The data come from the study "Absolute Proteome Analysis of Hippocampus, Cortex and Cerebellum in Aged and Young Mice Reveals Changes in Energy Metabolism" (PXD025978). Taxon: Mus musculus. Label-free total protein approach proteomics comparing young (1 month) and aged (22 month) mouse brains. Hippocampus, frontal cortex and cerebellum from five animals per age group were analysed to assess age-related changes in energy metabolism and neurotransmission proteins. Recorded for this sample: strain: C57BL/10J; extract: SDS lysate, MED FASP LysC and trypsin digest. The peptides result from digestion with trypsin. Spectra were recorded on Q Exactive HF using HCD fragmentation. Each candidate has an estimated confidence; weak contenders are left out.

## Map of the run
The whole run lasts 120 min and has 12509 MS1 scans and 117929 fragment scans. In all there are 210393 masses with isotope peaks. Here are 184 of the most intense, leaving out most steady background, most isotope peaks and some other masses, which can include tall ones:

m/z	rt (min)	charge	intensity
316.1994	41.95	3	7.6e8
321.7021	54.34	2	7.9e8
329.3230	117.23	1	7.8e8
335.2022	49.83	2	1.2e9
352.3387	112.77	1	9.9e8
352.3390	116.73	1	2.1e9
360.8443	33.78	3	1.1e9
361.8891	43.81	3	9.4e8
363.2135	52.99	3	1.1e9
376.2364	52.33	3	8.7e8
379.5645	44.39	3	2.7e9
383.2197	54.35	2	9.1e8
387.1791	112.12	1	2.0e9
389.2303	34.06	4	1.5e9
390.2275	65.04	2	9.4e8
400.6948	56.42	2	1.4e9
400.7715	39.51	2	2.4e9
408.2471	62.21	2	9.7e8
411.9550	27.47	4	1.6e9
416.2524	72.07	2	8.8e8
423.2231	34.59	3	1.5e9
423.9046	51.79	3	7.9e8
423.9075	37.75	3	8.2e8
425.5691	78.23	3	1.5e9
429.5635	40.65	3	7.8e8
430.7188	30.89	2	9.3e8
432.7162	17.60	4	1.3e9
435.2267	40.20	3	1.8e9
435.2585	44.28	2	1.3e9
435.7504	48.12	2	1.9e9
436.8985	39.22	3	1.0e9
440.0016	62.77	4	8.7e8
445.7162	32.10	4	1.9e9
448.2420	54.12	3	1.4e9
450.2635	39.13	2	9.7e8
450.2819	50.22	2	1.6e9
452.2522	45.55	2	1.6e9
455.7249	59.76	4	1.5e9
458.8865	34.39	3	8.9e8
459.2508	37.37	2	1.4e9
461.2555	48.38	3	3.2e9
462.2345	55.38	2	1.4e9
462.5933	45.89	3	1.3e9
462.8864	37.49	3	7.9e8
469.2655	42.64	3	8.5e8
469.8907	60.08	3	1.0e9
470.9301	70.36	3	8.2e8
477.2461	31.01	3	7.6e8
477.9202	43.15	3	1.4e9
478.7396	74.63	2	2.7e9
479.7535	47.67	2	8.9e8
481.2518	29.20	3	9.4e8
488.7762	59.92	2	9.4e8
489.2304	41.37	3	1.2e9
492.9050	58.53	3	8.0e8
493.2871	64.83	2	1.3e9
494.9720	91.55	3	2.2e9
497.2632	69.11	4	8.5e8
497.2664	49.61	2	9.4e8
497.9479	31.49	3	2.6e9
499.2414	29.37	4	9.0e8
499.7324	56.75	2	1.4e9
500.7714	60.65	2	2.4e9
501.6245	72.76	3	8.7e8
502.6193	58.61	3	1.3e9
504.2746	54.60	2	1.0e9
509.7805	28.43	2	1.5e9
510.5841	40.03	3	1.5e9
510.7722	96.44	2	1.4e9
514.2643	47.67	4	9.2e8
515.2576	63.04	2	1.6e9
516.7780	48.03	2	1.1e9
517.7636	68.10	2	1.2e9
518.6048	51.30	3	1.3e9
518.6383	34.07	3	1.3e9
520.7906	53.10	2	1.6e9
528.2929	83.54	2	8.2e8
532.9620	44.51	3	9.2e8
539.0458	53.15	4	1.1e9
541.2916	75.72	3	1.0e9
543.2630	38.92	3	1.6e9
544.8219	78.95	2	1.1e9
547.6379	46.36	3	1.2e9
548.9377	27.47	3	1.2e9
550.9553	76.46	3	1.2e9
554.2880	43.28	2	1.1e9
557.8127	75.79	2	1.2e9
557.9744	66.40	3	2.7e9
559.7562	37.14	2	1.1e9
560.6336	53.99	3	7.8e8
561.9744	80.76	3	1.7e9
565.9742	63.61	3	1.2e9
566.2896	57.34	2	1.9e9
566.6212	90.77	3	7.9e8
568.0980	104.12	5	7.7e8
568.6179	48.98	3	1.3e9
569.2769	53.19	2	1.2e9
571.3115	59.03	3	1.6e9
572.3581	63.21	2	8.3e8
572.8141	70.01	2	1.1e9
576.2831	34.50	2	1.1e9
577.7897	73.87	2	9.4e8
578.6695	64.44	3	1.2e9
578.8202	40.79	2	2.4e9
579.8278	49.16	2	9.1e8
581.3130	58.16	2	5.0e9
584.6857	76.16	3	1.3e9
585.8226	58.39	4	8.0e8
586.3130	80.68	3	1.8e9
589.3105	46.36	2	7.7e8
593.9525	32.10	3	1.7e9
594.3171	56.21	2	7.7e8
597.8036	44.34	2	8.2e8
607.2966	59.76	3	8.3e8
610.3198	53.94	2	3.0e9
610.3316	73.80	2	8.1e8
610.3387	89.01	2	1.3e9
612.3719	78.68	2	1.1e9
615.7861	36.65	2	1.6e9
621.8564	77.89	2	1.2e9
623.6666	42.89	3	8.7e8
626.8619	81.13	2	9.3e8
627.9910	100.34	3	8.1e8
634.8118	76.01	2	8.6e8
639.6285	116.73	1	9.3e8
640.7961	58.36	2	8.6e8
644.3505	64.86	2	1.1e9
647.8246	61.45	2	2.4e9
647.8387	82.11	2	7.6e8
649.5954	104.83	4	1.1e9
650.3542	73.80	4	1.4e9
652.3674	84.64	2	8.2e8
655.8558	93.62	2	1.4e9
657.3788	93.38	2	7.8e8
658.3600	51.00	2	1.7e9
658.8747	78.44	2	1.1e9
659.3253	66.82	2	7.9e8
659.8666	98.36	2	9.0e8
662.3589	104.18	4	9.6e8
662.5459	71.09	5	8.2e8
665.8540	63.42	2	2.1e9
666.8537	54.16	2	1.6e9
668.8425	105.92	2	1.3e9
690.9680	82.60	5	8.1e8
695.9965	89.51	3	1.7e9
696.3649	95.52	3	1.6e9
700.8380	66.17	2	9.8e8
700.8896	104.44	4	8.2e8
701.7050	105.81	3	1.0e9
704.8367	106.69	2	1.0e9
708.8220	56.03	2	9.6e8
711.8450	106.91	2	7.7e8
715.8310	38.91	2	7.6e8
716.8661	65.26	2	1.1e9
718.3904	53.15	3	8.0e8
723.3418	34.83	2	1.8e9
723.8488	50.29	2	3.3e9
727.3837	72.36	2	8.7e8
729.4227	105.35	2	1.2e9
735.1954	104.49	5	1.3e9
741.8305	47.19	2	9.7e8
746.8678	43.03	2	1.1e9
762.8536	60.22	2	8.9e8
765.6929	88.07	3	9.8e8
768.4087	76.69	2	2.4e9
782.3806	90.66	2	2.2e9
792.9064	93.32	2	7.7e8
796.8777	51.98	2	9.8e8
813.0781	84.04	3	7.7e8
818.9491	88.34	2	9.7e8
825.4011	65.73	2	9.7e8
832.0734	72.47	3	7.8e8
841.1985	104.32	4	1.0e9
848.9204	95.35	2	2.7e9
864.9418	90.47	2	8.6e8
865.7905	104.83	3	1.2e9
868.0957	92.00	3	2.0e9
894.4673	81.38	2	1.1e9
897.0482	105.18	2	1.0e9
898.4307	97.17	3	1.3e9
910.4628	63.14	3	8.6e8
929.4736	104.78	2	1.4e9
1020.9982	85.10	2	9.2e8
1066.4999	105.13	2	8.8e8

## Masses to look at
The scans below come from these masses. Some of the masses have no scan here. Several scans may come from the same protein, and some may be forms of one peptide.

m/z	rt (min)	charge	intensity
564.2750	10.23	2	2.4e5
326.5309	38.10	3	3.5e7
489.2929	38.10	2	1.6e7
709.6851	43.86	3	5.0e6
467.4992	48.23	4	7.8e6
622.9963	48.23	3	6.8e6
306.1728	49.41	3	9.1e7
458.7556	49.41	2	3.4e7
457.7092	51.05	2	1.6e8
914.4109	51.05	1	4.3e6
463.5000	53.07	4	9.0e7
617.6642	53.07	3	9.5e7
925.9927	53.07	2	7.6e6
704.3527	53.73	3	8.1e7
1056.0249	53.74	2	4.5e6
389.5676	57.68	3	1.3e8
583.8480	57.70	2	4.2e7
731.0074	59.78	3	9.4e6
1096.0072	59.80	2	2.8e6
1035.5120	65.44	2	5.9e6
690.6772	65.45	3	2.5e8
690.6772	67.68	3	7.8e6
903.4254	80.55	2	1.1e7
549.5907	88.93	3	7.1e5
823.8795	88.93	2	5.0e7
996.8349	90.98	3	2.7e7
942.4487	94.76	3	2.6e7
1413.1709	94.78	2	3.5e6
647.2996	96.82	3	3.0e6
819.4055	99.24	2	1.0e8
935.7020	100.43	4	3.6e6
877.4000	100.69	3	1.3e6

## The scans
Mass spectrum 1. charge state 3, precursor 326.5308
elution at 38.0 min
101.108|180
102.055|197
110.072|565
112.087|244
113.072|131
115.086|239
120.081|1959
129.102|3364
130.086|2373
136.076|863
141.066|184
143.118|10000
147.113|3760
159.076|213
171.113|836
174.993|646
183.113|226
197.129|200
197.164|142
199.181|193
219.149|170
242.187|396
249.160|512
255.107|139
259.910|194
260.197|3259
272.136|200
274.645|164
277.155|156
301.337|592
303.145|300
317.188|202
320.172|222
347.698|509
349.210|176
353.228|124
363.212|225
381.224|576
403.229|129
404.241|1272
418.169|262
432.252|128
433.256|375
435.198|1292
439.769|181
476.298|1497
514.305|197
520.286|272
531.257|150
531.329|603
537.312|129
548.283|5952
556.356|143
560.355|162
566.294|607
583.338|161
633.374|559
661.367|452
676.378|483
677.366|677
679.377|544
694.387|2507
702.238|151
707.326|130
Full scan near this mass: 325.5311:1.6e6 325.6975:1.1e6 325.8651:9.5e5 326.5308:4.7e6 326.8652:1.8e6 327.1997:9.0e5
Ions assigned: 147.113 = y1 +K | 260.197 = y2 +L | 531.329 = y4 +RD | 694.387 = y5 +Y | 347.698 = y5^2 | 404.241 = y6^2 +I | 171.113 = b2 +GI | 129.102 = y1-H2O | 130.086 = y1-NH3 | 242.187 = y2-H2O | 514.305 = y4-NH3 | 676.378 = y5-H2O | 677.366 = y5-NH3 | 143.118 = a2 | 249.160 = IY-CO internal | 272.136 = RD internal | 277.155 = IY internal | 320.172 = YR internal | 433.256 = IYR internal | 435.198 = YRD internal | 548.283 = IYRD internal | 101.108 = K immonium | 112.087 = R-NH3 immonium | 136.076 = Y immonium
What it could be: {"GIIYRDLK": 0.50, "GIIYRDIK": 0.50}
Source protein: Protein kinase C gamma type (Prkcg, P63318) (or a close relative)

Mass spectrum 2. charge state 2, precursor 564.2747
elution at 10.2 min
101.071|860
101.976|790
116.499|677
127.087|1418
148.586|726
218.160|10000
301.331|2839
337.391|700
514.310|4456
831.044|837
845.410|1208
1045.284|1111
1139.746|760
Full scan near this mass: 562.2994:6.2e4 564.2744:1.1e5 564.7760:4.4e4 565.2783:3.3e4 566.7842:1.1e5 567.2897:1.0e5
Ions assigned: 514.310 = y4 | 845.410 = y7 +TDD | 127.087 = a2 | 101.071 = Q immonium
What it could be: {"GPQTDDPRNK": 0.60}
Source protein: Protein kinase C gamma type (Prkcg, P63318), if the peptide is right

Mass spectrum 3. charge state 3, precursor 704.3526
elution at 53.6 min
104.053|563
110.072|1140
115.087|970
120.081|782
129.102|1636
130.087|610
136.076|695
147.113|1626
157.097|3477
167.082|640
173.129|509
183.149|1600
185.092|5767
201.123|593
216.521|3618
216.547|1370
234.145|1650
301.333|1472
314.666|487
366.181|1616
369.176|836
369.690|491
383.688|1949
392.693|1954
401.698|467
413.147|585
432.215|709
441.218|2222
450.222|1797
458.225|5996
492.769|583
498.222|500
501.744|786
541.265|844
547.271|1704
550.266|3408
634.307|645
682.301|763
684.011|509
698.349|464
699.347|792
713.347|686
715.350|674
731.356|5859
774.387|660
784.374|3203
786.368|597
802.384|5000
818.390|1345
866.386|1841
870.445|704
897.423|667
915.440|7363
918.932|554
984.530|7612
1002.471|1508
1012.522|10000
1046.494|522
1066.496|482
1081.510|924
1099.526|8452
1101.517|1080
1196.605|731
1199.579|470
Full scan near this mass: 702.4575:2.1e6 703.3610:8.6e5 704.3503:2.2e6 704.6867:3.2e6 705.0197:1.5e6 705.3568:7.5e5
Ions assigned: 147.113 = y1 +K | 234.145 = y2 +S | 450.222 = y4 +TD | 547.271 = y5 +P | 634.307 = y6 +S | 731.356 = y7 +P | 366.181 = y7^2 | 818.390 = y8 +S | 915.440 = y9 +P | 458.225 = y9^2 | 1002.471 = y10 +S | 501.744 = y10^2 | 1099.526 = y11 +P | 550.266 = y11^2 | 314.666 = b6^2 | 715.350 = b7 +S | 802.384 = b8 +S | 401.698 = b8^2 | 1012.522 = b10 +PI | 1196.605 = b12 +PS | 129.102 = y1-H2O | 130.087 = y1-NH3 | 713.347 = y7-H2O | 897.423 = y9-H2O | 1081.510 = y11-H2O | 541.265 = y11-H2O^2 | 120.081 = b2-NH3^2 | 784.374 = b8-H2O | 392.693 = b8-H2O^2 | 441.218 = b9-H2O^2 | 774.387 = b16-NH3^2 | 984.530 = a10 | 698.349 = p-H2O^3 | 157.097 = PS-CO internal | 167.082 = PS-H2O internal | 185.092 = PS internal | 369.176 = PSPS internal | 498.222 = PSPTD internal | 104.053 = M immonium
What it could be: {"VRMGPSSSPIPSPSPSPTDSK": 0.99}
Source protein: Protein kinase C gamma type (Prkcg, P63318)

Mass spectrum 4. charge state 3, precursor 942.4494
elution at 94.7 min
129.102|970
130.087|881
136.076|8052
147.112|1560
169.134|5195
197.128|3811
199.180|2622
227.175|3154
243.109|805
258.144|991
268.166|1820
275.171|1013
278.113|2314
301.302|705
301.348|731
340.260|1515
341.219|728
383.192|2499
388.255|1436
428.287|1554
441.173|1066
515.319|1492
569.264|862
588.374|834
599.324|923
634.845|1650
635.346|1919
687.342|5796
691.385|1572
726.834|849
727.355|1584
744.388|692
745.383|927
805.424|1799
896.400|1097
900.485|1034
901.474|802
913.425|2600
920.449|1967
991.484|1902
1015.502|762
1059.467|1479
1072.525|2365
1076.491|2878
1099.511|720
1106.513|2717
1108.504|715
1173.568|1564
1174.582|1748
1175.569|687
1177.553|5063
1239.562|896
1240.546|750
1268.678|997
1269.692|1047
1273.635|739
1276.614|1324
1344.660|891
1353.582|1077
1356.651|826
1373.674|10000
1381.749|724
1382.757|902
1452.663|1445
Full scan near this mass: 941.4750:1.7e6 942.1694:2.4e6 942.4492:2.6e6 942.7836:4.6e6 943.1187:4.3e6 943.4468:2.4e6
Ions assigned: 147.112 = y1 +K | 275.171 = y2 +Q | 388.255 = y3 +L | 588.374 = y5 +SL | 691.385 = y6 +C | 805.424 = y7 +N | 920.449 = y8 +D | 991.484 = y9 +A | 1106.513 = y10 +D | 1177.553 = y11 +A | 1276.614 = y12 +V | 1373.674 = y13 +P | 687.342 = y13^2 | 227.175 = b2 +LL | 341.219 = b3 +N | 727.355 = b6 +QEE | 913.425 = b8 +GE | 1076.491 = b9 +Y | 1239.562 = b10 +Y | 1353.582 = b11 +N | 1452.663 = b12 +V | 129.102 = y1-H2O | 130.087 = y1-NH3 | 258.144 = y2-NH3 | 896.400 = b8-NH3 | 1059.467 = b9-NH3 | 199.180 = a2 | 169.134 = VP-CO internal | 197.128 = VP internal | 243.109 = NQ internal | 268.166 = PVA internal | 278.113 = YN internal | 383.192 = PVAD internal | 136.076 = Y immonium
What it could be: {"LLNQEEGEYYNVPVADADNCSLLQK": 0.99}
Source protein: Protein kinase C gamma type (Prkcg, P63318)
Another precursor seems to contribute: LIIVEGCQRQGAIVAVTGDGVNDSPALK, 3+, precursor 941.84. Ions: 340.260 = b3 | 428.287 = y4 | 515.319 = y5 | 744.388 = y7 | 900.485 = y9 | 1015.502 = y10 | 1072.525 = y11 | 1173.568 = y12 | 1268.678 = b12

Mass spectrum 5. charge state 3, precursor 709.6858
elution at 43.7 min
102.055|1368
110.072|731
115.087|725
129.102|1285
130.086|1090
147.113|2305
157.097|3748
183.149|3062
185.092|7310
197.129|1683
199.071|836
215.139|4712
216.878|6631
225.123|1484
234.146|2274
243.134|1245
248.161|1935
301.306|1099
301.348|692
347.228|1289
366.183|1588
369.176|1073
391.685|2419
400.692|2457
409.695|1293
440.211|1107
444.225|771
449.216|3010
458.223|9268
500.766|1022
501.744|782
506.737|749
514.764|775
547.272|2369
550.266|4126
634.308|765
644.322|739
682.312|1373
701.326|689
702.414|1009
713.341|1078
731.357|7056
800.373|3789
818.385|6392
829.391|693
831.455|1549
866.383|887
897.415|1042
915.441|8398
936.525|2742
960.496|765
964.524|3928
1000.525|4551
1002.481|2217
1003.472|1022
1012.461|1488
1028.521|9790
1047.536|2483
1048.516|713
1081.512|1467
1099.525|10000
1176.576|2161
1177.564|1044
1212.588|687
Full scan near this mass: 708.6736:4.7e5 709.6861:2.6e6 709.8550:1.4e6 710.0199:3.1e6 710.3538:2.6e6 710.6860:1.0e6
Relative to scan 3, the neutral mass is about 16.00 Da heavier. Recurring here: that scan's y1, y2, y5, y6, y10, y10^2, y11 and y11^2. Shifted by that mass, divided by the ion's charge: that scan's b7 to 731.357, b8 to 818.385, b8^2 to 409.695, b10 to 1028.521, b12 to 1212.588.
Ions assigned: 147.113 = y1 +K | 234.146 = y2 +S | 547.272 = y5 +PTD | 634.308 = y6 +S | 1002.481 = y10 | 501.744 = y10^2 | 1099.525 = y11 +P | 550.266 = y11^2 | 644.322 = b6 | 731.357 = b7 +S | 366.183 = b7^2 | 818.385 = b8 +S | 409.695 = b8^2 | 915.441 = b9 +P | 458.223 = b9^2 | 1028.521 = b10 +I | 514.764 = b10^2 | 1212.588 = b12 +PS | 129.102 = y1-H2O | 130.086 = y1-NH3 | 1081.512 = y11-H2O | 713.341 = b7-H2O | 800.373 = b8-H2O | 400.692 = b8-H2O^2 | 897.415 = b9-H2O | 449.216 = b9-H2O^2 | 964.524 = b10-CH4SO | 1000.525 = a10 | 157.097 = PS-CO internal | 185.092 = PS internal | 369.176 = PSPS internal
What it could be: {"VRM[+15.9949]GPSSSPIPSPSPSPTDSK": 0.99}
Source protein: Protein kinase C gamma type (Prkcg, P63318)
Another precursor seems to contribute: EIESEEQNLVTK, 2+, precursor 709.85. Ions: 243.134 = b2 | 248.161 = y2 | 347.228 = y3 | 702.414 = y6 | 831.455 = y7 | 1047.536 = y9 | 1176.576 = y10

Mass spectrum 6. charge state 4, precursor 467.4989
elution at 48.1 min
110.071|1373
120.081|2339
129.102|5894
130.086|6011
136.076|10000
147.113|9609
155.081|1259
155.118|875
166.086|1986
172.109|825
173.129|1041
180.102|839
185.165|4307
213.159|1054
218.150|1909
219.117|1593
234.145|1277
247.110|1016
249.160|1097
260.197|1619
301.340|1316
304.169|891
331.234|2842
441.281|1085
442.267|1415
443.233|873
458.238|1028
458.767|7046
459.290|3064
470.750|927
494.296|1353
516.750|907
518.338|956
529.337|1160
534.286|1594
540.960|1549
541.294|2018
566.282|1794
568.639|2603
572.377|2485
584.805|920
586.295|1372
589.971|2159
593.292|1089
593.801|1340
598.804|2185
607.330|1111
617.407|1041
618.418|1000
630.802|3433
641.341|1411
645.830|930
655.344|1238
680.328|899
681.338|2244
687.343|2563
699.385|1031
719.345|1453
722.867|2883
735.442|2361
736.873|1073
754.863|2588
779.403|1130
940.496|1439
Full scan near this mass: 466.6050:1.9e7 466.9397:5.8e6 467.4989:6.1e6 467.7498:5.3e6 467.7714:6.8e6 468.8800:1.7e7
Ions assigned: 147.113 = y1 +K | 260.197 = y2 +I | 331.234 = y3 +A | 494.296 = y4 +Y | 540.960 = y14^3 | 589.971 = y15^3 +M[+15.9949] | 247.110 = b2 +VM[+15.9949] | 566.282 = b10^2 | 630.802 = b11^2 +E | 687.343 = b12^2 +L | 129.102 = y1-H2O | 130.086 = y1-NH3 | 219.117 = a2 | 136.076 = Y immonium | 541.294 = y14^3 M+1
What it could be: {"VM[+15.9949]LAERRGSDELYAIK": 0.99}
Source protein: Protein kinase C gamma type (Prkcg, P63318)

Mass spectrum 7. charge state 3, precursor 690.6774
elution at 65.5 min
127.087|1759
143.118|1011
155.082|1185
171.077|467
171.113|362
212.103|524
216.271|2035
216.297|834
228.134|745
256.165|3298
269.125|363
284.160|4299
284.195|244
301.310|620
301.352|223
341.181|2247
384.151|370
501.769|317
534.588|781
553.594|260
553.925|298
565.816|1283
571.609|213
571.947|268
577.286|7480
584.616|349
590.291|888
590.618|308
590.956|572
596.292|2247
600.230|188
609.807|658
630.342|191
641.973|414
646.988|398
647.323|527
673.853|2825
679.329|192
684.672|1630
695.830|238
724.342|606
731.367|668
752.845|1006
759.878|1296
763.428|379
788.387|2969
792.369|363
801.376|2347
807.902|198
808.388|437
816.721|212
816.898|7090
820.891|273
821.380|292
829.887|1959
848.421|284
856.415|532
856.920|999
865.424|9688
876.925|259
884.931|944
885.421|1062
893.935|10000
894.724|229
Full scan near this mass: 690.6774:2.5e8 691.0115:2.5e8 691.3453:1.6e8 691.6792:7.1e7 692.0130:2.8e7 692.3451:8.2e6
Ions assigned: 763.428 = y6 | 565.816 = y10^2 | 630.342 = y11^2 +E | 673.853 = y12^2 +S | 731.367 = y13^2 +D | 759.878 = y14^2 +G | 788.387 = y15^2 +G | 816.898 = y16^2 +G | 865.424 = y17^2 +P | 893.935 = y18^2 +G | 596.292 = y18^3 | 171.077 = b2 +[+42.0106]-AG | 284.160 = b3 +L | 341.181 = b4 +G | 808.388 = y16-NH3^2 | 856.415 = y17-H2O^2 | 884.931 = y18-H2O^2 | 885.421 = y18-NH3^2 | 256.165 = a3 | 684.672 = p-H2O^3 | 127.087 = GP-CO internal | 143.118 = GL-CO internal | 155.082 = GP internal | 171.113 = GL internal | 212.103 = GPG internal | 228.134 = GLG internal | 269.125 = GPGG internal | 384.151 = PGGGD internal | 856.920 = y17-H2O^2 M+1
What it could be: {"[+42.0106]-AGLGPGGGDSEGGPRPLFCRK": 0.99}
Source protein: Protein kinase C gamma type (Prkcg, P63318)

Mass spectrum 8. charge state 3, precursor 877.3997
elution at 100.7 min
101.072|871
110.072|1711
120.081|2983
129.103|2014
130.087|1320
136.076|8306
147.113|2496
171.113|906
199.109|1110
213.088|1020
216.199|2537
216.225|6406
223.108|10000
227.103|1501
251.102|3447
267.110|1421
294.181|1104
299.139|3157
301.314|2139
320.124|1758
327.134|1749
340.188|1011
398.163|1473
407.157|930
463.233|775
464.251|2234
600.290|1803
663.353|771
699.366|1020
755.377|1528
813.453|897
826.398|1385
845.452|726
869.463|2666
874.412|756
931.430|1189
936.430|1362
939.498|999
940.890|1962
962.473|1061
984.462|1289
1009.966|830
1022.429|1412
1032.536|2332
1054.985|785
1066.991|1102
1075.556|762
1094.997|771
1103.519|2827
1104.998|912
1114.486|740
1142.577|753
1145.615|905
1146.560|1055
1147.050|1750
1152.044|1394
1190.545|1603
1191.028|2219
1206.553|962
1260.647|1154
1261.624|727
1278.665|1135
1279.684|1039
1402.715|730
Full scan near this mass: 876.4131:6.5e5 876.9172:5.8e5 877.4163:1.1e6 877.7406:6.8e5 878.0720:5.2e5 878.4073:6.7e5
Ions assigned: 147.113 = y1 +K | 463.233 = y4 +QGM | 600.290 = y5 +H | 699.366 = y6 +V | 869.463 = y8 +GL | 1032.536 = y9 +Y | 1145.615 = y10 +L | 1054.985 = y19^2 | 1103.519 = y20^2 +P | 1147.050 = y21^2 +S | 1190.545 = y22^2 +S | 251.102 = b2 +SY | 129.103 = y1-H2O | 130.087 = y1-NH3 | 1094.997 = y20-NH3^2 | 320.124 = b3-H2O | 407.157 = b4-H2O | 223.108 = a2 | 171.113 = GL internal | 199.109 = PT internal | 101.072 = Q immonium | 110.072 = H immonium | 120.081 = F immonium | 136.076 = Y immonium
What it could be: {"SYSSPTFCDHCGSLLYGLVHQGMK": 0.90}
Source protein: Protein kinase C gamma type (Prkcg, P63318)

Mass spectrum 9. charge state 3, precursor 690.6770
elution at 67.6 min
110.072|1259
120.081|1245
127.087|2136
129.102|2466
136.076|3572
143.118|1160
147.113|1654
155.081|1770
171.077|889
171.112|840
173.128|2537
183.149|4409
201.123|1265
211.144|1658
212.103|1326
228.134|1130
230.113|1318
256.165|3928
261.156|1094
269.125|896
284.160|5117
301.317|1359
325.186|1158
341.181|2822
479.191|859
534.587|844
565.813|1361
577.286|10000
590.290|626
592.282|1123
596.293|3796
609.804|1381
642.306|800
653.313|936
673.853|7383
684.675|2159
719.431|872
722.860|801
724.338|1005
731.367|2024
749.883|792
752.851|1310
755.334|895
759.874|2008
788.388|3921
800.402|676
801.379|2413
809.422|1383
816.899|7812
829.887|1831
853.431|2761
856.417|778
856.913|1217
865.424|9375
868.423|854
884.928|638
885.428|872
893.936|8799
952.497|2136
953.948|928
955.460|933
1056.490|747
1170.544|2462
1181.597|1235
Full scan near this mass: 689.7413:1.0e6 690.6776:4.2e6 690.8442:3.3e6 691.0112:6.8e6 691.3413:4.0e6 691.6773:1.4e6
The same precursor as scan 7, but 2 min later. Recurring here: scan 7's y12^2, y13^2, y14^2, y15^2, y16^2, y17^2, y18^2 and y18^3.
Ions assigned: 147.113 = y1 +K | 565.813 = y10^2 | 673.853 = y12^2 +SE | 731.367 = y13^2 +D | 759.874 = y14^2 +G | 788.388 = y15^2 +G | 816.899 = y16^2 +G | 865.424 = y17^2 +P | 893.936 = y18^2 +G | 596.293 = y18^3 | 171.077 = b2 +[+42.0106]-AG | 284.160 = b3 +L | 341.181 = b4 +G | 129.102 = y1-H2O | 722.860 = y13-NH3^2 | 856.417 = y17-H2O^2 | 856.913 = y17-NH3^2 | 884.928 = y18-H2O^2 | 885.428 = y18-NH3^2 | 953.948 = b20-NH3^2 | 256.165 = a3 | 684.675 = p-H2O^3 | 127.087 = GP-CO internal | 143.118 = GL-CO internal | 155.081 = GP internal | 171.112 = GL internal | 183.149 = PL-CO internal | 211.144 = PL internal | 212.103 = GPG internal | 228.134 = GLG internal | 269.125 = GPGG internal | 325.186 = GLGP internal | 120.081 = F immonium
What it could be: {"[+42.0106]-AGLGPGGGDSEGGPRPLFCRK": 0.99}
Source protein: Protein kinase C gamma type (Prkcg, P63318)

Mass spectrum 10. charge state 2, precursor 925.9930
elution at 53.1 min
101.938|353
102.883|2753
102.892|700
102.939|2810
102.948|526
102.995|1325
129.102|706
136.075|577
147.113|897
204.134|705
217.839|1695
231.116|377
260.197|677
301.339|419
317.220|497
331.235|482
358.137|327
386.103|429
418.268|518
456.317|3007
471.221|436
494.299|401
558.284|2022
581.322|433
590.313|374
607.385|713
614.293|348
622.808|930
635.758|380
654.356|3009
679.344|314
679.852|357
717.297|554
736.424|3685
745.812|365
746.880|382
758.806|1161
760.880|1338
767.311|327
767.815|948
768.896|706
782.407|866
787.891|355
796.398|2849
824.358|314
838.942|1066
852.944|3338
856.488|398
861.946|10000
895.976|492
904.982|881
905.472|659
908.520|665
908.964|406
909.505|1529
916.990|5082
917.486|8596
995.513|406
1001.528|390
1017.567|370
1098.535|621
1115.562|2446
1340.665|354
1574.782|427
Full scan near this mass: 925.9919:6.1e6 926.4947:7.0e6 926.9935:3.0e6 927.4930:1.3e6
Relative to scan 6, the neutral mass is about 16.00 Da lighter. Shared peaks include scan 6's y1, y2, y3 and y4. Shifted by that mass, divided by the ion's charge: scan 6's b2 to 231.116, b10^2 to 558.284, b11^2 to 622.808, b12^2 to 679.344.
Ions assigned: 147.113 = y1 +K | 260.197 = y2 +I | 331.235 = y3 +A | 494.299 = y4 +Y | 607.385 = y5 +L | 736.424 = y6 +E | 995.513 = y9 +GSD | 654.356 = y11^2 +RR | 231.116 = b2 +VM | 856.488 = b7 | 1115.562 = b10 +GSD | 558.284 = b10^2 | 622.808 = b11^2 +E | 679.344 = b12^2 +L | 760.880 = b13^2 +Y | 796.398 = b14^2 +A | 852.944 = b15^2 +I | 129.102 = y1-H2O | 1098.535 = b10-NH3 | 614.293 = b11-NH3^2 | 1340.665 = b12-NH3 | 1574.782 = b14-NH3 | 787.891 = b14-NH3^2 | 916.990 = p-H2O^2 | 917.486 = p-NH3^2 | 136.075 = Y immonium | 679.852 = b12^2 M+1
What it could be: {"VMLAERRGSDELYAIK": 0.99}
Source protein: Protein kinase C gamma type (Prkcg, P63318)

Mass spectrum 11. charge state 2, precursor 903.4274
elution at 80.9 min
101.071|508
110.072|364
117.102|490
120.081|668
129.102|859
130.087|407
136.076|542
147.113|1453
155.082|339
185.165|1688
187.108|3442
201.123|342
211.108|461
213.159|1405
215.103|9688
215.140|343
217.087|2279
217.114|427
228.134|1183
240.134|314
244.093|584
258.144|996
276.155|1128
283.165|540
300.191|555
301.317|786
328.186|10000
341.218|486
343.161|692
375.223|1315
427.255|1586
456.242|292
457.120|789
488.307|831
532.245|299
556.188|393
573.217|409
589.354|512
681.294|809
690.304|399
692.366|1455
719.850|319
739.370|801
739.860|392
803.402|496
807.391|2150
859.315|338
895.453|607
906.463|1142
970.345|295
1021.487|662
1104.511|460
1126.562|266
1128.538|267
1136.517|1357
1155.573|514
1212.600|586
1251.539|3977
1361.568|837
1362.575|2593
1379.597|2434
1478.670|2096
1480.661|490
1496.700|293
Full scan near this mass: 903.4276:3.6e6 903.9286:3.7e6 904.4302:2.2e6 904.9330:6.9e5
Ions assigned: 147.113 = y1 +K | 276.155 = y2 +E | 375.223 = y3 +V | 488.307 = y4 +L | 589.354 = y5 +T | 692.366 = y6 +C | 807.391 = y7 +D | 906.463 = y8 +V | 1021.487 = y9 +D | 1136.517 = y10 +D | 1251.539 = y11 +D | 1379.597 = y12 +Q | 690.304 = y12^2 | 1478.670 = y13 +V | 215.103 = b2 +DV | 328.186 = b3 +I | 427.255 = b4 +V | 129.102 = y1-H2O | 130.087 = y1-NH3 | 258.144 = y2-H2O | 1362.575 = y12-NH3 | 681.294 = y12-H2O^2 | 187.108 = a2 | 300.191 = a3 | 185.165 = VI-CO internal | 213.159 = VI internal | 215.140 = TL internal | 228.134 = VQ internal | 244.093 = QD internal | 341.218 = IVQ internal | 343.161 = VQD internal | 456.242 = IVQD internal | 101.071 = Q immonium
What it could be: {"DVIVQDDDVDCTLVEK": 0.99}
Source protein: Protein kinase C gamma type (Prkcg, P63318)

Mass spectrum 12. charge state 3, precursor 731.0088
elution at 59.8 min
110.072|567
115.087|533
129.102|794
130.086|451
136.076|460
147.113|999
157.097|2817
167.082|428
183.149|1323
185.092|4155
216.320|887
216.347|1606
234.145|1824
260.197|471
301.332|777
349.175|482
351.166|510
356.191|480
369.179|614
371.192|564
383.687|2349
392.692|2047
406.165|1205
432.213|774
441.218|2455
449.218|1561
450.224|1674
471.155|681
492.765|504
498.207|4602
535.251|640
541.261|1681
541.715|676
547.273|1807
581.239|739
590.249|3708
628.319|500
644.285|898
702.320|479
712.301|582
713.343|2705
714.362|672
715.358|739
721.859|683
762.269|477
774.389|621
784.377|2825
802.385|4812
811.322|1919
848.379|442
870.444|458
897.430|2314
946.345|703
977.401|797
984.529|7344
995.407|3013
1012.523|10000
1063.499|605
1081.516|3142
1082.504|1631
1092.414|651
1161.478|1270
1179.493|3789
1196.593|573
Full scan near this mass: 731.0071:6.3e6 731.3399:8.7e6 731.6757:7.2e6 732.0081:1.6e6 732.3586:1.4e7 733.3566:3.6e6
Compared with scan 3, this peptide measures about 79.97 Da heavier. Shared peaks include that scan's b7, b8, b10, y1, y2 and y5. Shifted by that mass, divided by the ion's charge: that scan's y7 to 811.322, y7^2 to 406.165, y9 to 995.407, y9^2 to 498.207, y11 to 1179.493.
Ions assigned: 147.113 = y1 +K | 234.145 = y2 +S | 349.175 = y3 +D | 547.273 = y5 +PT | 811.322 = y7 +PS[+79.9663] | 406.165 = y7^2 | 995.407 = y9 +PS | 498.207 = y9^2 | 1179.493 = y11 +PS | 590.249 = y11^2 | 628.319 = b6 | 715.358 = b7 +S | 802.385 = b8 +S | 1012.523 = b10 +PI | 129.102 = y1-H2O | 130.086 = y1-NH3 | 713.343 = y7-H3PO4 | 897.430 = y9-H3PO4 | 977.401 = y9-H2O | 449.218 = y9-H3PO4^2 | 1081.516 = y11-H3PO4 | 1161.478 = y11-H2O | 541.261 = y11-H3PO4^2 | 581.239 = y11-H2O^2 | 784.377 = b8-H2O | 392.692 = b8-H2O^2 | 441.218 = b9-H2O^2 | 774.389 = a8 | 984.529 = a10 | 157.097 = PS-CO internal | 167.082 = PS-H2O internal | 185.092 = PS internal | 369.179 = PSPS internal
What it could be: {"VRMGPSSSPIPSPSPS[+79.9663]PTDSK": 0.90, "VRMGPSSSPIPSPSPSPT[+79.9663]DSK": 0.05}
Source protein: Protein kinase C gamma type (Prkcg, P63318)

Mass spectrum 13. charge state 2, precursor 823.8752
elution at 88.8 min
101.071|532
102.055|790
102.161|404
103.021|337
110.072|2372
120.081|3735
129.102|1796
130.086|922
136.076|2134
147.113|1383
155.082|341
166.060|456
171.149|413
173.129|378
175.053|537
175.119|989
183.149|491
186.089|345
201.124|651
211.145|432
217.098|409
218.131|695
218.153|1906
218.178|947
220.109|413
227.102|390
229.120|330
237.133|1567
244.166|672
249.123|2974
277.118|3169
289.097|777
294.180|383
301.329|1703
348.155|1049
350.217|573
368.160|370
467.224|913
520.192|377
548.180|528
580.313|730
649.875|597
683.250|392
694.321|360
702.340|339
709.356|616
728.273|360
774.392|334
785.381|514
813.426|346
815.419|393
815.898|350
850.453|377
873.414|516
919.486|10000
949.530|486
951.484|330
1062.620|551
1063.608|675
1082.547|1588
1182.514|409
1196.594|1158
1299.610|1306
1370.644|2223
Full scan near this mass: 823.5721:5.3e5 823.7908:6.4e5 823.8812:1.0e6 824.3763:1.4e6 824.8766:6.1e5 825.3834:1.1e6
Ions assigned: 175.119 = y1 +R | 467.224 = y3 +YE | 580.313 = y4 +L | 709.356 = y5 +E | 919.486 = y7 +PL | 1082.547 = y8 +Y | 1196.594 = y9 +N | 1299.610 = y10 +C | 1370.644 = y11 +A | 277.118 = b2 +FE | 348.155 = b3 +A | 728.273 = b6 +CNY | 548.180 = b5-NH3 | 249.123 = a2 | 175.053 = AC internal | 183.149 = PL-CO internal | 211.145 = PL internal | 289.097 = ACN internal | 102.055 = E immonium | 120.081 = F immonium | 136.076 = Y immonium
What it could be: {"FEACNYPLELYER": 0.90}
Source protein: Protein kinase C gamma type (Prkcg, P63318)

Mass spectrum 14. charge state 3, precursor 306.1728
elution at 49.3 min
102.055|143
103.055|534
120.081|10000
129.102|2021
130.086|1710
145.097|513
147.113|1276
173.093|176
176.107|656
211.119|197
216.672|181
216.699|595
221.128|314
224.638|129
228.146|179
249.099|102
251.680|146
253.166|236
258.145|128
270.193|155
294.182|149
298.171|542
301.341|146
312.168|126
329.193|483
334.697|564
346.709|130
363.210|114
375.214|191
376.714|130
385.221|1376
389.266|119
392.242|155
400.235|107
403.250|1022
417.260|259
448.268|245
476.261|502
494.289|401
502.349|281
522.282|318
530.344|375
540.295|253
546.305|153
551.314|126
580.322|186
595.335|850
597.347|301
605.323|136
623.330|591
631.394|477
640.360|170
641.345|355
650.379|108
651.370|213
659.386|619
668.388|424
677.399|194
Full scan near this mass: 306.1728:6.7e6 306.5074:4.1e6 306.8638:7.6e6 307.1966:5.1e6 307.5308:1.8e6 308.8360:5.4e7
Ions assigned: 147.113 = y1 +K | 294.182 = y2 +F | 221.128 = y3^2 +F | 597.347 = y4 +R | 668.388 = y5 +A | 334.697 = y5^2 | 385.221 = y6^2 +T | 476.261 = b4 | 623.330 = b5 +F | 312.168 = b5^2 | 129.102 = y1-H2O | 130.086 = y1-NH3 | 580.322 = y4-NH3 | 605.323 = b5-H2O | 448.268 = a4 | 595.335 = a5 | 145.097 = TA-CO internal | 173.093 = TA internal | 228.146 = AR internal | 329.193 = TAR internal | 375.214 = ARF internal | 522.282 = ARFF internal | 120.081 = F immonium
What it could be: {"FTARFFK": 0.99}
Source protein: Protein kinase C gamma type (Prkcg, P63318) (or a close relative)

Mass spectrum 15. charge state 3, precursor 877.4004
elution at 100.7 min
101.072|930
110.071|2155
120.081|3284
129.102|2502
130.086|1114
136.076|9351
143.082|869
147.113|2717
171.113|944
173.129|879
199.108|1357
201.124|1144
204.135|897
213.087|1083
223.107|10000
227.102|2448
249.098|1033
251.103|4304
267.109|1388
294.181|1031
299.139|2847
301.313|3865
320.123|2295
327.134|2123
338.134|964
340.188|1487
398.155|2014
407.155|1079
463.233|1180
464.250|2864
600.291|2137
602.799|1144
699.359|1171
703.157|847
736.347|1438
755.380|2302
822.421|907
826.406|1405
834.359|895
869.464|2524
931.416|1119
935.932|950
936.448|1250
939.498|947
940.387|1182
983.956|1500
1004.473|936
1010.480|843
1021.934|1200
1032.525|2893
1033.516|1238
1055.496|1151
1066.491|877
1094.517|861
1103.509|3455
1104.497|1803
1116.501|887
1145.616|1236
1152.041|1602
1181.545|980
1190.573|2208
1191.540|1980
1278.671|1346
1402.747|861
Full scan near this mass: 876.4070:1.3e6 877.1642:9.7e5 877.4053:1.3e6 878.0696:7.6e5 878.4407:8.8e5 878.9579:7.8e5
Same precursor as scan 8 and at about the same time. The peaks in common include that scan's y1, y4, y5, y6, y8, y9, y10 and y20^2.
Ions assigned: 147.113 = y1 +K | 463.233 = y4 +QGM | 600.291 = y5 +H | 699.359 = y6 +V | 869.464 = y8 +GL | 1032.525 = y9 +Y | 1145.616 = y10 +L | 1402.747 = y13 +GSL | 1004.473 = y18^2 | 1103.509 = y20^2 +PT | 251.103 = b2 +SY | 338.134 = b3 +S | 129.102 = y1-H2O | 130.086 = y1-NH3 | 1094.517 = y20-H2O^2 | 1181.545 = y22-H2O^2 | 320.123 = b3-H2O | 407.155 = b4-H2O | 223.107 = a2 | 171.113 = GL internal | 173.129 = SL-CO internal | 199.108 = PT internal | 201.124 = SL internal | 101.072 = Q immonium | 110.071 = H immonium | 120.081 = F immonium | 136.076 = Y immonium
What it could be: {"SYSSPTFCDHCGSLLYGLVHQGMK": 0.99}
Source protein: Protein kinase C gamma type (Prkcg, P63318)

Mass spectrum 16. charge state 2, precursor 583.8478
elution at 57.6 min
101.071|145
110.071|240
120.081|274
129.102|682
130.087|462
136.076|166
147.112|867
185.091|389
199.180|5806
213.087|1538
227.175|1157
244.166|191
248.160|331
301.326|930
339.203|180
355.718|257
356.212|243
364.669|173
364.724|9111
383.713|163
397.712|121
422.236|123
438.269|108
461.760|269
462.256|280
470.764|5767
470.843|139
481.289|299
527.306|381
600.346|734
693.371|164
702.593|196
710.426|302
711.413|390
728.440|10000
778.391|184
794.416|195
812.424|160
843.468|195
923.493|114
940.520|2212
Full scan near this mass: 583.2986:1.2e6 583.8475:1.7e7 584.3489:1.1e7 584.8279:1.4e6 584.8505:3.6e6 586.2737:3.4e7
Ions assigned: 147.112 = y1 +K | 248.160 = y2 +T | 728.440 = y6 | 364.724 = y6^2 | 843.468 = y7 +D | 422.236 = y7^2 | 940.520 = y8 +P | 470.764 = y8^2 | 527.306 = y9^2 +I | 227.175 = b2 +LI | 129.102 = y1-H2O | 130.087 = y1-NH3 | 710.426 = y6-H2O | 711.413 = y6-NH3 | 355.718 = y6-H2O^2 | 356.212 = y6-NH3^2 | 923.493 = y8-NH3 | 461.760 = y8-H2O^2 | 199.180 = a2 | 185.091 = PD-CO internal | 213.087 = PD internal | 481.289 = PRNL internal | 693.371 = PDPRNL internal
What it could be: {"LIPDPRNLTK": 0.99}
Source protein: Protein kinase C gamma type (Prkcg, P63318)

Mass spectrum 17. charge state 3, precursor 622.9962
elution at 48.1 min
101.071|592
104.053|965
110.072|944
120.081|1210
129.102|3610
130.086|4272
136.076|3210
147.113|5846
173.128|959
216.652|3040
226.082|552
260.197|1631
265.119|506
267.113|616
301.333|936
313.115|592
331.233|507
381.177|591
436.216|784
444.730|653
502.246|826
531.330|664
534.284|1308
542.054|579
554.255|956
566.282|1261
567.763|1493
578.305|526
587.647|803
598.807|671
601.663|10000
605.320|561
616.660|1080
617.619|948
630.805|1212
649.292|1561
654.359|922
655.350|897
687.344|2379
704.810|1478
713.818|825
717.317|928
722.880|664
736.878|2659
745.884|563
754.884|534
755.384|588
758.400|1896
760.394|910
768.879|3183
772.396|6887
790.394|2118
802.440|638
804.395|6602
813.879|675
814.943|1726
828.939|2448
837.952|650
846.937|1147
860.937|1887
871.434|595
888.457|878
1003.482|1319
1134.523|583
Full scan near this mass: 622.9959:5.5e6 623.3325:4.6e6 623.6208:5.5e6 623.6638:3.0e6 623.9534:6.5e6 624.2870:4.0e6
The same neutral mass as scan 6, at another charge and at about the same time. The peaks in common include scan 6's b10^2, b11^2, b12^2, y1, y2 and y3.
Ions assigned: 147.113 = y1 +K | 260.197 = y2 +I | 331.233 = y3 +A | 654.359 = y11^2 | 566.282 = b10^2 | 630.805 = b11^2 +E | 687.344 = b12^2 +L | 768.879 = b13^2 +Y | 804.395 = b14^2 +A | 860.937 = b15^2 +I | 129.102 = y1-H2O | 130.086 = y1-NH3 | 745.884 = y13-NH3^2 | 601.663 = p-CH4SO^3 | 104.053 = M immonium | 136.076 = Y immonium
What it could be: {"VM[+15.9949]LAERRGSDELYAIK": 0.90}
Source protein: Protein kinase C gamma type (Prkcg, P63318)
Another precursor seems to contribute: QNSLEYMDQNDDRLK, 3+, precursor 623.62. Ions: 760.394 = y6 | 888.457 = y7 | 1003.482 = y8 | 1134.523 = y9

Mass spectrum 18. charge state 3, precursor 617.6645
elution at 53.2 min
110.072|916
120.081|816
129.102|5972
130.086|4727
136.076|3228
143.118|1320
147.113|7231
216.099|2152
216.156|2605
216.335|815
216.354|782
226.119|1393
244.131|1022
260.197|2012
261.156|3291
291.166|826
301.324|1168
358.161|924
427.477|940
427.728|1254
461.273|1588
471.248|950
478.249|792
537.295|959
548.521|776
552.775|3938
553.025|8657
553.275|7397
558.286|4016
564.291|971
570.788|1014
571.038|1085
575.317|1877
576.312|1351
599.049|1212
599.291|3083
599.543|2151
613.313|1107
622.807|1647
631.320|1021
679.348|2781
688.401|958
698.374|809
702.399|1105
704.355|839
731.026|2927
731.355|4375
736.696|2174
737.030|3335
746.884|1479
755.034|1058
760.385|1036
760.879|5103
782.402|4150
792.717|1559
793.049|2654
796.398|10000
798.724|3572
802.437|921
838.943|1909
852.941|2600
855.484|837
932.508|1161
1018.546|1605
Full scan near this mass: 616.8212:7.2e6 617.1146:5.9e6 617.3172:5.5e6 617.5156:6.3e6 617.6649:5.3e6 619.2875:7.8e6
The same neutral mass as scan 10, at another charge and at about the same time. Recurring here: scan 10's b10^2, b11^2, b12^2, b13^2, b14^2, b15^2, y1 and y2.
Ions assigned: 147.113 = y1 +K | 260.197 = y2 +I | 576.312 = y10^2 | 558.286 = b10^2 | 622.807 = b11^2 +E | 679.348 = b12^2 +L | 760.879 = b13^2 +Y | 796.398 = b14^2 +A | 852.941 = b15^2 +I | 129.102 = y1-H2O | 130.086 = y1-NH3 | 358.161 = DEL internal | 461.273 = LYAI internal | 136.076 = Y immonium
What it could be: {"VMLAERRGSDELYAIK": 0.90}
Source protein: Protein kinase C gamma type (Prkcg, P63318)

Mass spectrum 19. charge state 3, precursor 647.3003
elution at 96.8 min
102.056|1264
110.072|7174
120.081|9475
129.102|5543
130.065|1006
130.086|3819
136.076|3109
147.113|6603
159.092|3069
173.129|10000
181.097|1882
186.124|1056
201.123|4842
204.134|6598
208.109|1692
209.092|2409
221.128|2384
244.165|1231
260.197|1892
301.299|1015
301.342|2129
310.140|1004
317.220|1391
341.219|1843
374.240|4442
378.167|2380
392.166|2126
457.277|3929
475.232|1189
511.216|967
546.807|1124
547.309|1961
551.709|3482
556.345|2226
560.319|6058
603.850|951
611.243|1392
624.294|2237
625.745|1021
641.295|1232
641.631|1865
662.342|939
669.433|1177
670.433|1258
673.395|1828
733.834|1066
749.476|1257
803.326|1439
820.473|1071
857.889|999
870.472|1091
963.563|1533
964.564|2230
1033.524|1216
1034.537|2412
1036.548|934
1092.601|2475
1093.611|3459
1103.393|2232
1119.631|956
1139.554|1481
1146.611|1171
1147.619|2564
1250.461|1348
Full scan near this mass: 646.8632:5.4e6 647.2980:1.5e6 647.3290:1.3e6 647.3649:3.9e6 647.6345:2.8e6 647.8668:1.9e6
Ions assigned: 147.113 = y1 +K | 204.134 = y2 +G | 317.220 = y3 +I | 374.240 = y4 +G | 560.319 = y5 +W | 820.473 = y7 +FI | 1036.548 = y9 +TD | 1139.554 = y10 +C | 733.834 = y13^2 +CSH | 857.889 = y15^2 +TF | 129.102 = y1-H2O | 130.086 = y1-NH3 | 186.124 = y2-H2O | 208.109 = b2-H2O | 209.092 = b2-NH3 | 310.140 = b3-NH3 | 392.166 = b7-H2O^2 | 1103.393 = b10-NH3 | 551.709 = b10-H2O^2 | 1250.461 = b11-NH3 | 641.295 = p-H2O^3 | 641.631 = p-NH3^3 | 110.072 = H immonium | 120.081 = F immonium | 159.092 = W immonium
What it could be: {"QPTFCSHCTDFIWGIGK": 0.99}
Source protein: Protein kinase C gamma type (Prkcg, P63318)
Another precursor seems to contribute: SLEDVVRAYLK, 2+, precursor 646.86. Ions: 201.123 = b2 | 260.197 = y2 | 870.472 = b8 | 963.563 = y8 | 1092.601 = y9 | 1146.611 = b10

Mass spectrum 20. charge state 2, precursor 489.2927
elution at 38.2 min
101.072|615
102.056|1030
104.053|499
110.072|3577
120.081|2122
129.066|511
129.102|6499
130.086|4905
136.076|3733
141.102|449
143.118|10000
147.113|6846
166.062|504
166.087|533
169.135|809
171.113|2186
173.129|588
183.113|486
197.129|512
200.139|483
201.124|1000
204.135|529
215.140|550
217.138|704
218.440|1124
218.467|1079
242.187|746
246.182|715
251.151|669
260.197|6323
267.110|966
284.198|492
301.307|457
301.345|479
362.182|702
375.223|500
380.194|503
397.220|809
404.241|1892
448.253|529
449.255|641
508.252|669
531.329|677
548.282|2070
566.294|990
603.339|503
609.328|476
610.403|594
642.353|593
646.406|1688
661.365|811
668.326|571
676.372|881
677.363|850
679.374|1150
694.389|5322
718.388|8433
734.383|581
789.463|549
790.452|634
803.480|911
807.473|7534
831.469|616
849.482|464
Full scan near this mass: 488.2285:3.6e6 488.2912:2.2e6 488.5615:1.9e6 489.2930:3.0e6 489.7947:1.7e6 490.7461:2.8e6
Ions assigned: 147.113 = y1 +K | 260.197 = y2 +L | 375.223 = y3 +D | 531.329 = y4 +R | 694.389 = y5 +Y | 807.473 = y6 +I | 404.241 = y6^2 | 171.113 = b2 +GI | 284.198 = b3 +I | 718.388 = b6 +YRD | 831.469 = b7 +L | 129.102 = y1-H2O | 130.086 = y1-NH3 | 242.187 = y2-H2O | 676.372 = y5-H2O | 677.363 = y5-NH3 | 789.463 = y6-H2O | 790.452 = y6-NH3 | 143.118 = a2 | 803.480 = a7 | 548.282 = IYRD internal | 136.076 = Y immonium
What it could be: {"GIIYRDLK": 0.50, "GIIYRDIK": 0.50}
Source protein: Protein kinase C gamma type (Prkcg, P63318) (or a close relative)

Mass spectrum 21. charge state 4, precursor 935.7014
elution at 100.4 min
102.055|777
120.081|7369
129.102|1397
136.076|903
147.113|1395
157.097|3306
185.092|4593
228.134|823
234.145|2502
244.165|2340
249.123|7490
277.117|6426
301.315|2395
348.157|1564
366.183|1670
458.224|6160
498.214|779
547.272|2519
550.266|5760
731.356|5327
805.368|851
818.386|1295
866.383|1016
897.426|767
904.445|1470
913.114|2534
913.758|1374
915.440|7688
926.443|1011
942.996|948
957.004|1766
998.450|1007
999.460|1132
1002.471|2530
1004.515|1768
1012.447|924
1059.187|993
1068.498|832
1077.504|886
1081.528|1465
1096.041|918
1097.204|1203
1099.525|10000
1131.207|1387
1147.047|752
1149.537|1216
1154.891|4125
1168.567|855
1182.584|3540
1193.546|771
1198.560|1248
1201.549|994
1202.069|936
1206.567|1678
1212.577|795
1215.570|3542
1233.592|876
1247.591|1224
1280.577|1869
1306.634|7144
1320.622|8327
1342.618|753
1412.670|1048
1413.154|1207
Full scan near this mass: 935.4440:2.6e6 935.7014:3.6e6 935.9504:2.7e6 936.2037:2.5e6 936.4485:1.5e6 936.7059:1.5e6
Ions assigned: 147.113 = y1 +K | 234.145 = y2 +S | 547.272 = y5 +PTD | 731.356 = y7 +PS | 366.183 = y7^2 | 818.386 = y8 +S | 915.440 = y9 +P | 458.224 = y9^2 | 1002.471 = y10 +S | 1099.525 = y11 +P | 550.266 = y11^2 | 1004.515 = y28^3 | 1131.207 = y31^3 +CNY | 1154.891 = y32^3 +A | 277.117 = b2 +FE | 348.157 = b3 +A | 1215.570 = b21^2 | 1320.622 = b23^2 +PI | 913.114 = b24^3 +P | 1412.670 = b25^2 +S | 1097.204 = b30^3 | 129.102 = y1-H2O | 897.426 = y9-H2O | 1081.528 = y11-H2O | 999.460 = b16-NH3^2 | 1206.567 = b21-H2O^2 | 249.123 = a2 | 157.097 = PS-CO internal | 185.092 = PS internal | 102.055 = E immonium | 120.081 = F immonium | 136.076 = Y immonium
What it could be: {"FEACNYPLELYERVRMGPSSSPIPSPSPSPTDSK via the M+1 peak": 0.90}
Source protein: Protein kinase C gamma type (Prkcg, P63318)

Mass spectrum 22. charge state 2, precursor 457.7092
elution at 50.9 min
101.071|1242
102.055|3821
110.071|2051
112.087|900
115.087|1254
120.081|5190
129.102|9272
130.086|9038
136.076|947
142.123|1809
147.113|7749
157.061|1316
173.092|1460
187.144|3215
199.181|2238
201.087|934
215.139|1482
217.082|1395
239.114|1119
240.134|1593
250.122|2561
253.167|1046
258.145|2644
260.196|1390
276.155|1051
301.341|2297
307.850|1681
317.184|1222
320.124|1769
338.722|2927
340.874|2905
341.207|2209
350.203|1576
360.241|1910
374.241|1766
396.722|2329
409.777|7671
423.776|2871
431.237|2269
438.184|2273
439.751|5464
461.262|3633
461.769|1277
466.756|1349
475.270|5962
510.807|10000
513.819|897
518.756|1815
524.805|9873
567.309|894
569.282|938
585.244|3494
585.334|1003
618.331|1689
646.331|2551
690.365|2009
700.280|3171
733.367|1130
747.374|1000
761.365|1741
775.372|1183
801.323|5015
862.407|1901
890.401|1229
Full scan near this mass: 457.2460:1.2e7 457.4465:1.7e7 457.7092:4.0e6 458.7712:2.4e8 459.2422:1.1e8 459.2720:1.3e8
Ions assigned: 147.113 = y1 +K | 250.122 = y2 +C | 438.184 = y4 +GM | 700.280 = y6 +DF | 801.323 = y7 +T | 215.139 = b2 +IT | 129.102 = y1-H2O | 130.086 = y1-NH3 | 187.144 = a2 | 320.124 = DFG internal | 120.081 = F immonium
What it could be: {"ITDFGMCK": 0.99}
Source protein: Protein kinase C gamma type (Prkcg, P63318)

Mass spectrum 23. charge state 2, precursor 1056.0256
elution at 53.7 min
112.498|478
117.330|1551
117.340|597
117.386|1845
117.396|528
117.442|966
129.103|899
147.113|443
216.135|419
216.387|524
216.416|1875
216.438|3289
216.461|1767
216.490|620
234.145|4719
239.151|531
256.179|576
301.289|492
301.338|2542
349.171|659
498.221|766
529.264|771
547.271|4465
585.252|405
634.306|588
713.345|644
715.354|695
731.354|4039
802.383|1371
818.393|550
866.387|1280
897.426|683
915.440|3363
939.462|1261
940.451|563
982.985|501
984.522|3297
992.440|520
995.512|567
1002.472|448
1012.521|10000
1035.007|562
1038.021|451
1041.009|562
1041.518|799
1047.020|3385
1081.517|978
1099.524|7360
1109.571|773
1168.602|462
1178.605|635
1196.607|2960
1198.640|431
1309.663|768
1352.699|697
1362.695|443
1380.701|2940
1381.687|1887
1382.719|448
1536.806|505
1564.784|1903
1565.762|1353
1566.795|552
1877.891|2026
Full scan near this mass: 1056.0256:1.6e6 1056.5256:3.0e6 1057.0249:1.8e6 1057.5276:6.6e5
The same neutral mass as scan 3, in a different charge state and at about the same time. Recurring here: scan 3's y2, y5, y6, y7, y8, y9, y10 and y11.
Ions assigned: 147.113 = y1 +K | 234.145 = y2 +S | 349.171 = y3 +D | 547.271 = y5 +PT | 634.306 = y6 +S | 731.354 = y7 +P | 818.393 = y8 +S | 915.440 = y9 +P | 1002.472 = y10 +S | 1099.524 = y11 +P | 1309.663 = y13 +PI | 256.179 = b2 +VR | 715.354 = b7 | 802.383 = b8 +S | 1012.521 = b10 +PI | 1109.571 = b11 +P | 1196.607 = b12 +S | 1380.701 = b14 +PS | 1564.784 = b16 +PS | 1877.891 = b19 +PTD | 939.462 = b19^2 | 982.985 = b20^2 +S | 129.103 = y1-H2O | 216.135 = y2-H2O | 529.264 = y5-H2O | 713.345 = y7-H2O | 897.426 = y9-H2O | 1081.517 = y11-H2O | 239.151 = b2-NH3 | 995.512 = b10-NH3 | 1178.605 = b12-H2O | 1362.695 = b14-H2O | 984.522 = a10 | 1352.699 = a14 | 1047.020 = p-H2O^2 | 498.221 = PSPTD internal | 585.252 = PSPTDS internal
What it could be: {"VRMGPSSSPIPSPSPSPTDSK": 0.99}
Source protein: Protein kinase C gamma type (Prkcg, P63318)

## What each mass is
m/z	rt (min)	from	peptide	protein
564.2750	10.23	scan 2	GPQTDDPRNK (uncertain)	Prkcg, if the peptide is right
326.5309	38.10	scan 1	GIIYRDLK (I or L uncertain)	Prkcg (or a close relative)
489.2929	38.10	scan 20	GIIYRDLK (I or L uncertain)	Prkcg (or a close relative)
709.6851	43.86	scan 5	VRM[+15.9949]GPSSSPIPSPSPSPTDSK	Prkcg
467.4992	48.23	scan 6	VM[+15.9949]LAERRGSDELYAIK	Prkcg
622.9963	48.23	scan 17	VM[+15.9949]LAERRGSDELYAIK	Prkcg
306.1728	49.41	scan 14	FTARFFK	Prkcg (or a close relative)
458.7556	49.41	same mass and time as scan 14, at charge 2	FTARFFK	Prkcg (or a close relative)
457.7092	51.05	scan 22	ITDFGMCK	Prkcg
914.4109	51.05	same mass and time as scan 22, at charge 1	ITDFGMCK	Prkcg
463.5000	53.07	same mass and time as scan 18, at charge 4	VMLAERRGSDELYAIK	Prkcg
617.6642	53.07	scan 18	VMLAERRGSDELYAIK	Prkcg
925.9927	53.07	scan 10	VMLAERRGSDELYAIK	Prkcg
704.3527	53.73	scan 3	VRMGPSSSPIPSPSPSPTDSK	Prkcg
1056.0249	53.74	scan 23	VRMGPSSSPIPSPSPSPTDSK	Prkcg
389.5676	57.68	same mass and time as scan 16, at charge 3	LIPDPRNLTK	Prkcg
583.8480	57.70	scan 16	LIPDPRNLTK	Prkcg
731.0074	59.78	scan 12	VRMGPSSSPIPSPSPS[+79.9663]PTDSK (site uncertain)	Prkcg
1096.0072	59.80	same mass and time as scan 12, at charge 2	VRMGPSSSPIPSPSPS[+79.9663]PTDSK (site uncertain)	Prkcg
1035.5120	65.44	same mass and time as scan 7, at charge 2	[+42.0106]-AGLGPGGGDSEGGPRPLFCRK	Prkcg
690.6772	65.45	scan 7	[+42.0106]-AGLGPGGGDSEGGPRPLFCRK	Prkcg
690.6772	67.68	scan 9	[+42.0106]-AGLGPGGGDSEGGPRPLFCRK	Prkcg
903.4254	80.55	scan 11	DVIVQDDDVDCTLVEK	Prkcg
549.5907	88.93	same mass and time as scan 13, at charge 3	FEACNYPLELYER	Prkcg
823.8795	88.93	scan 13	FEACNYPLELYER	Prkcg
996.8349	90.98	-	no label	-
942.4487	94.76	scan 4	LLNQEEGEYYNVPVADADNCSLLQK	Prkcg
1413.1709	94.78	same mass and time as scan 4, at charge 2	LLNQEEGEYYNVPVADADNCSLLQK	Prkcg
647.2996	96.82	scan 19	QPTFCSHCTDFIWGIGK	Prkcg
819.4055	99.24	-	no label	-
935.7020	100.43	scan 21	FEACNYPLELYERVRMGPSSSPIPSPSPSPTDSK via the M+1 peak	Prkcg
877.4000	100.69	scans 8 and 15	SYSSPTFCDHCGSLLYGLVHQGMK	Prkcg

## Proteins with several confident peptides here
- Scans 1, 3, 4, 5, 6, 7, 8, 9, 10, 11, 12, 13, 14, 15, 16, 17, 18, 19, 20, 21, 22 and 23: 13 peptides of Protein kinase C gamma type (Prkcg, P63318). These scans cover residues 2-22, 38-61, 107-130, 200-209, 277-335, 365-380, 385-400, 475-482 and 496-503 of its 697 residues. 2 of the peptides could also come from a close relative. Scan 2 may belong here too.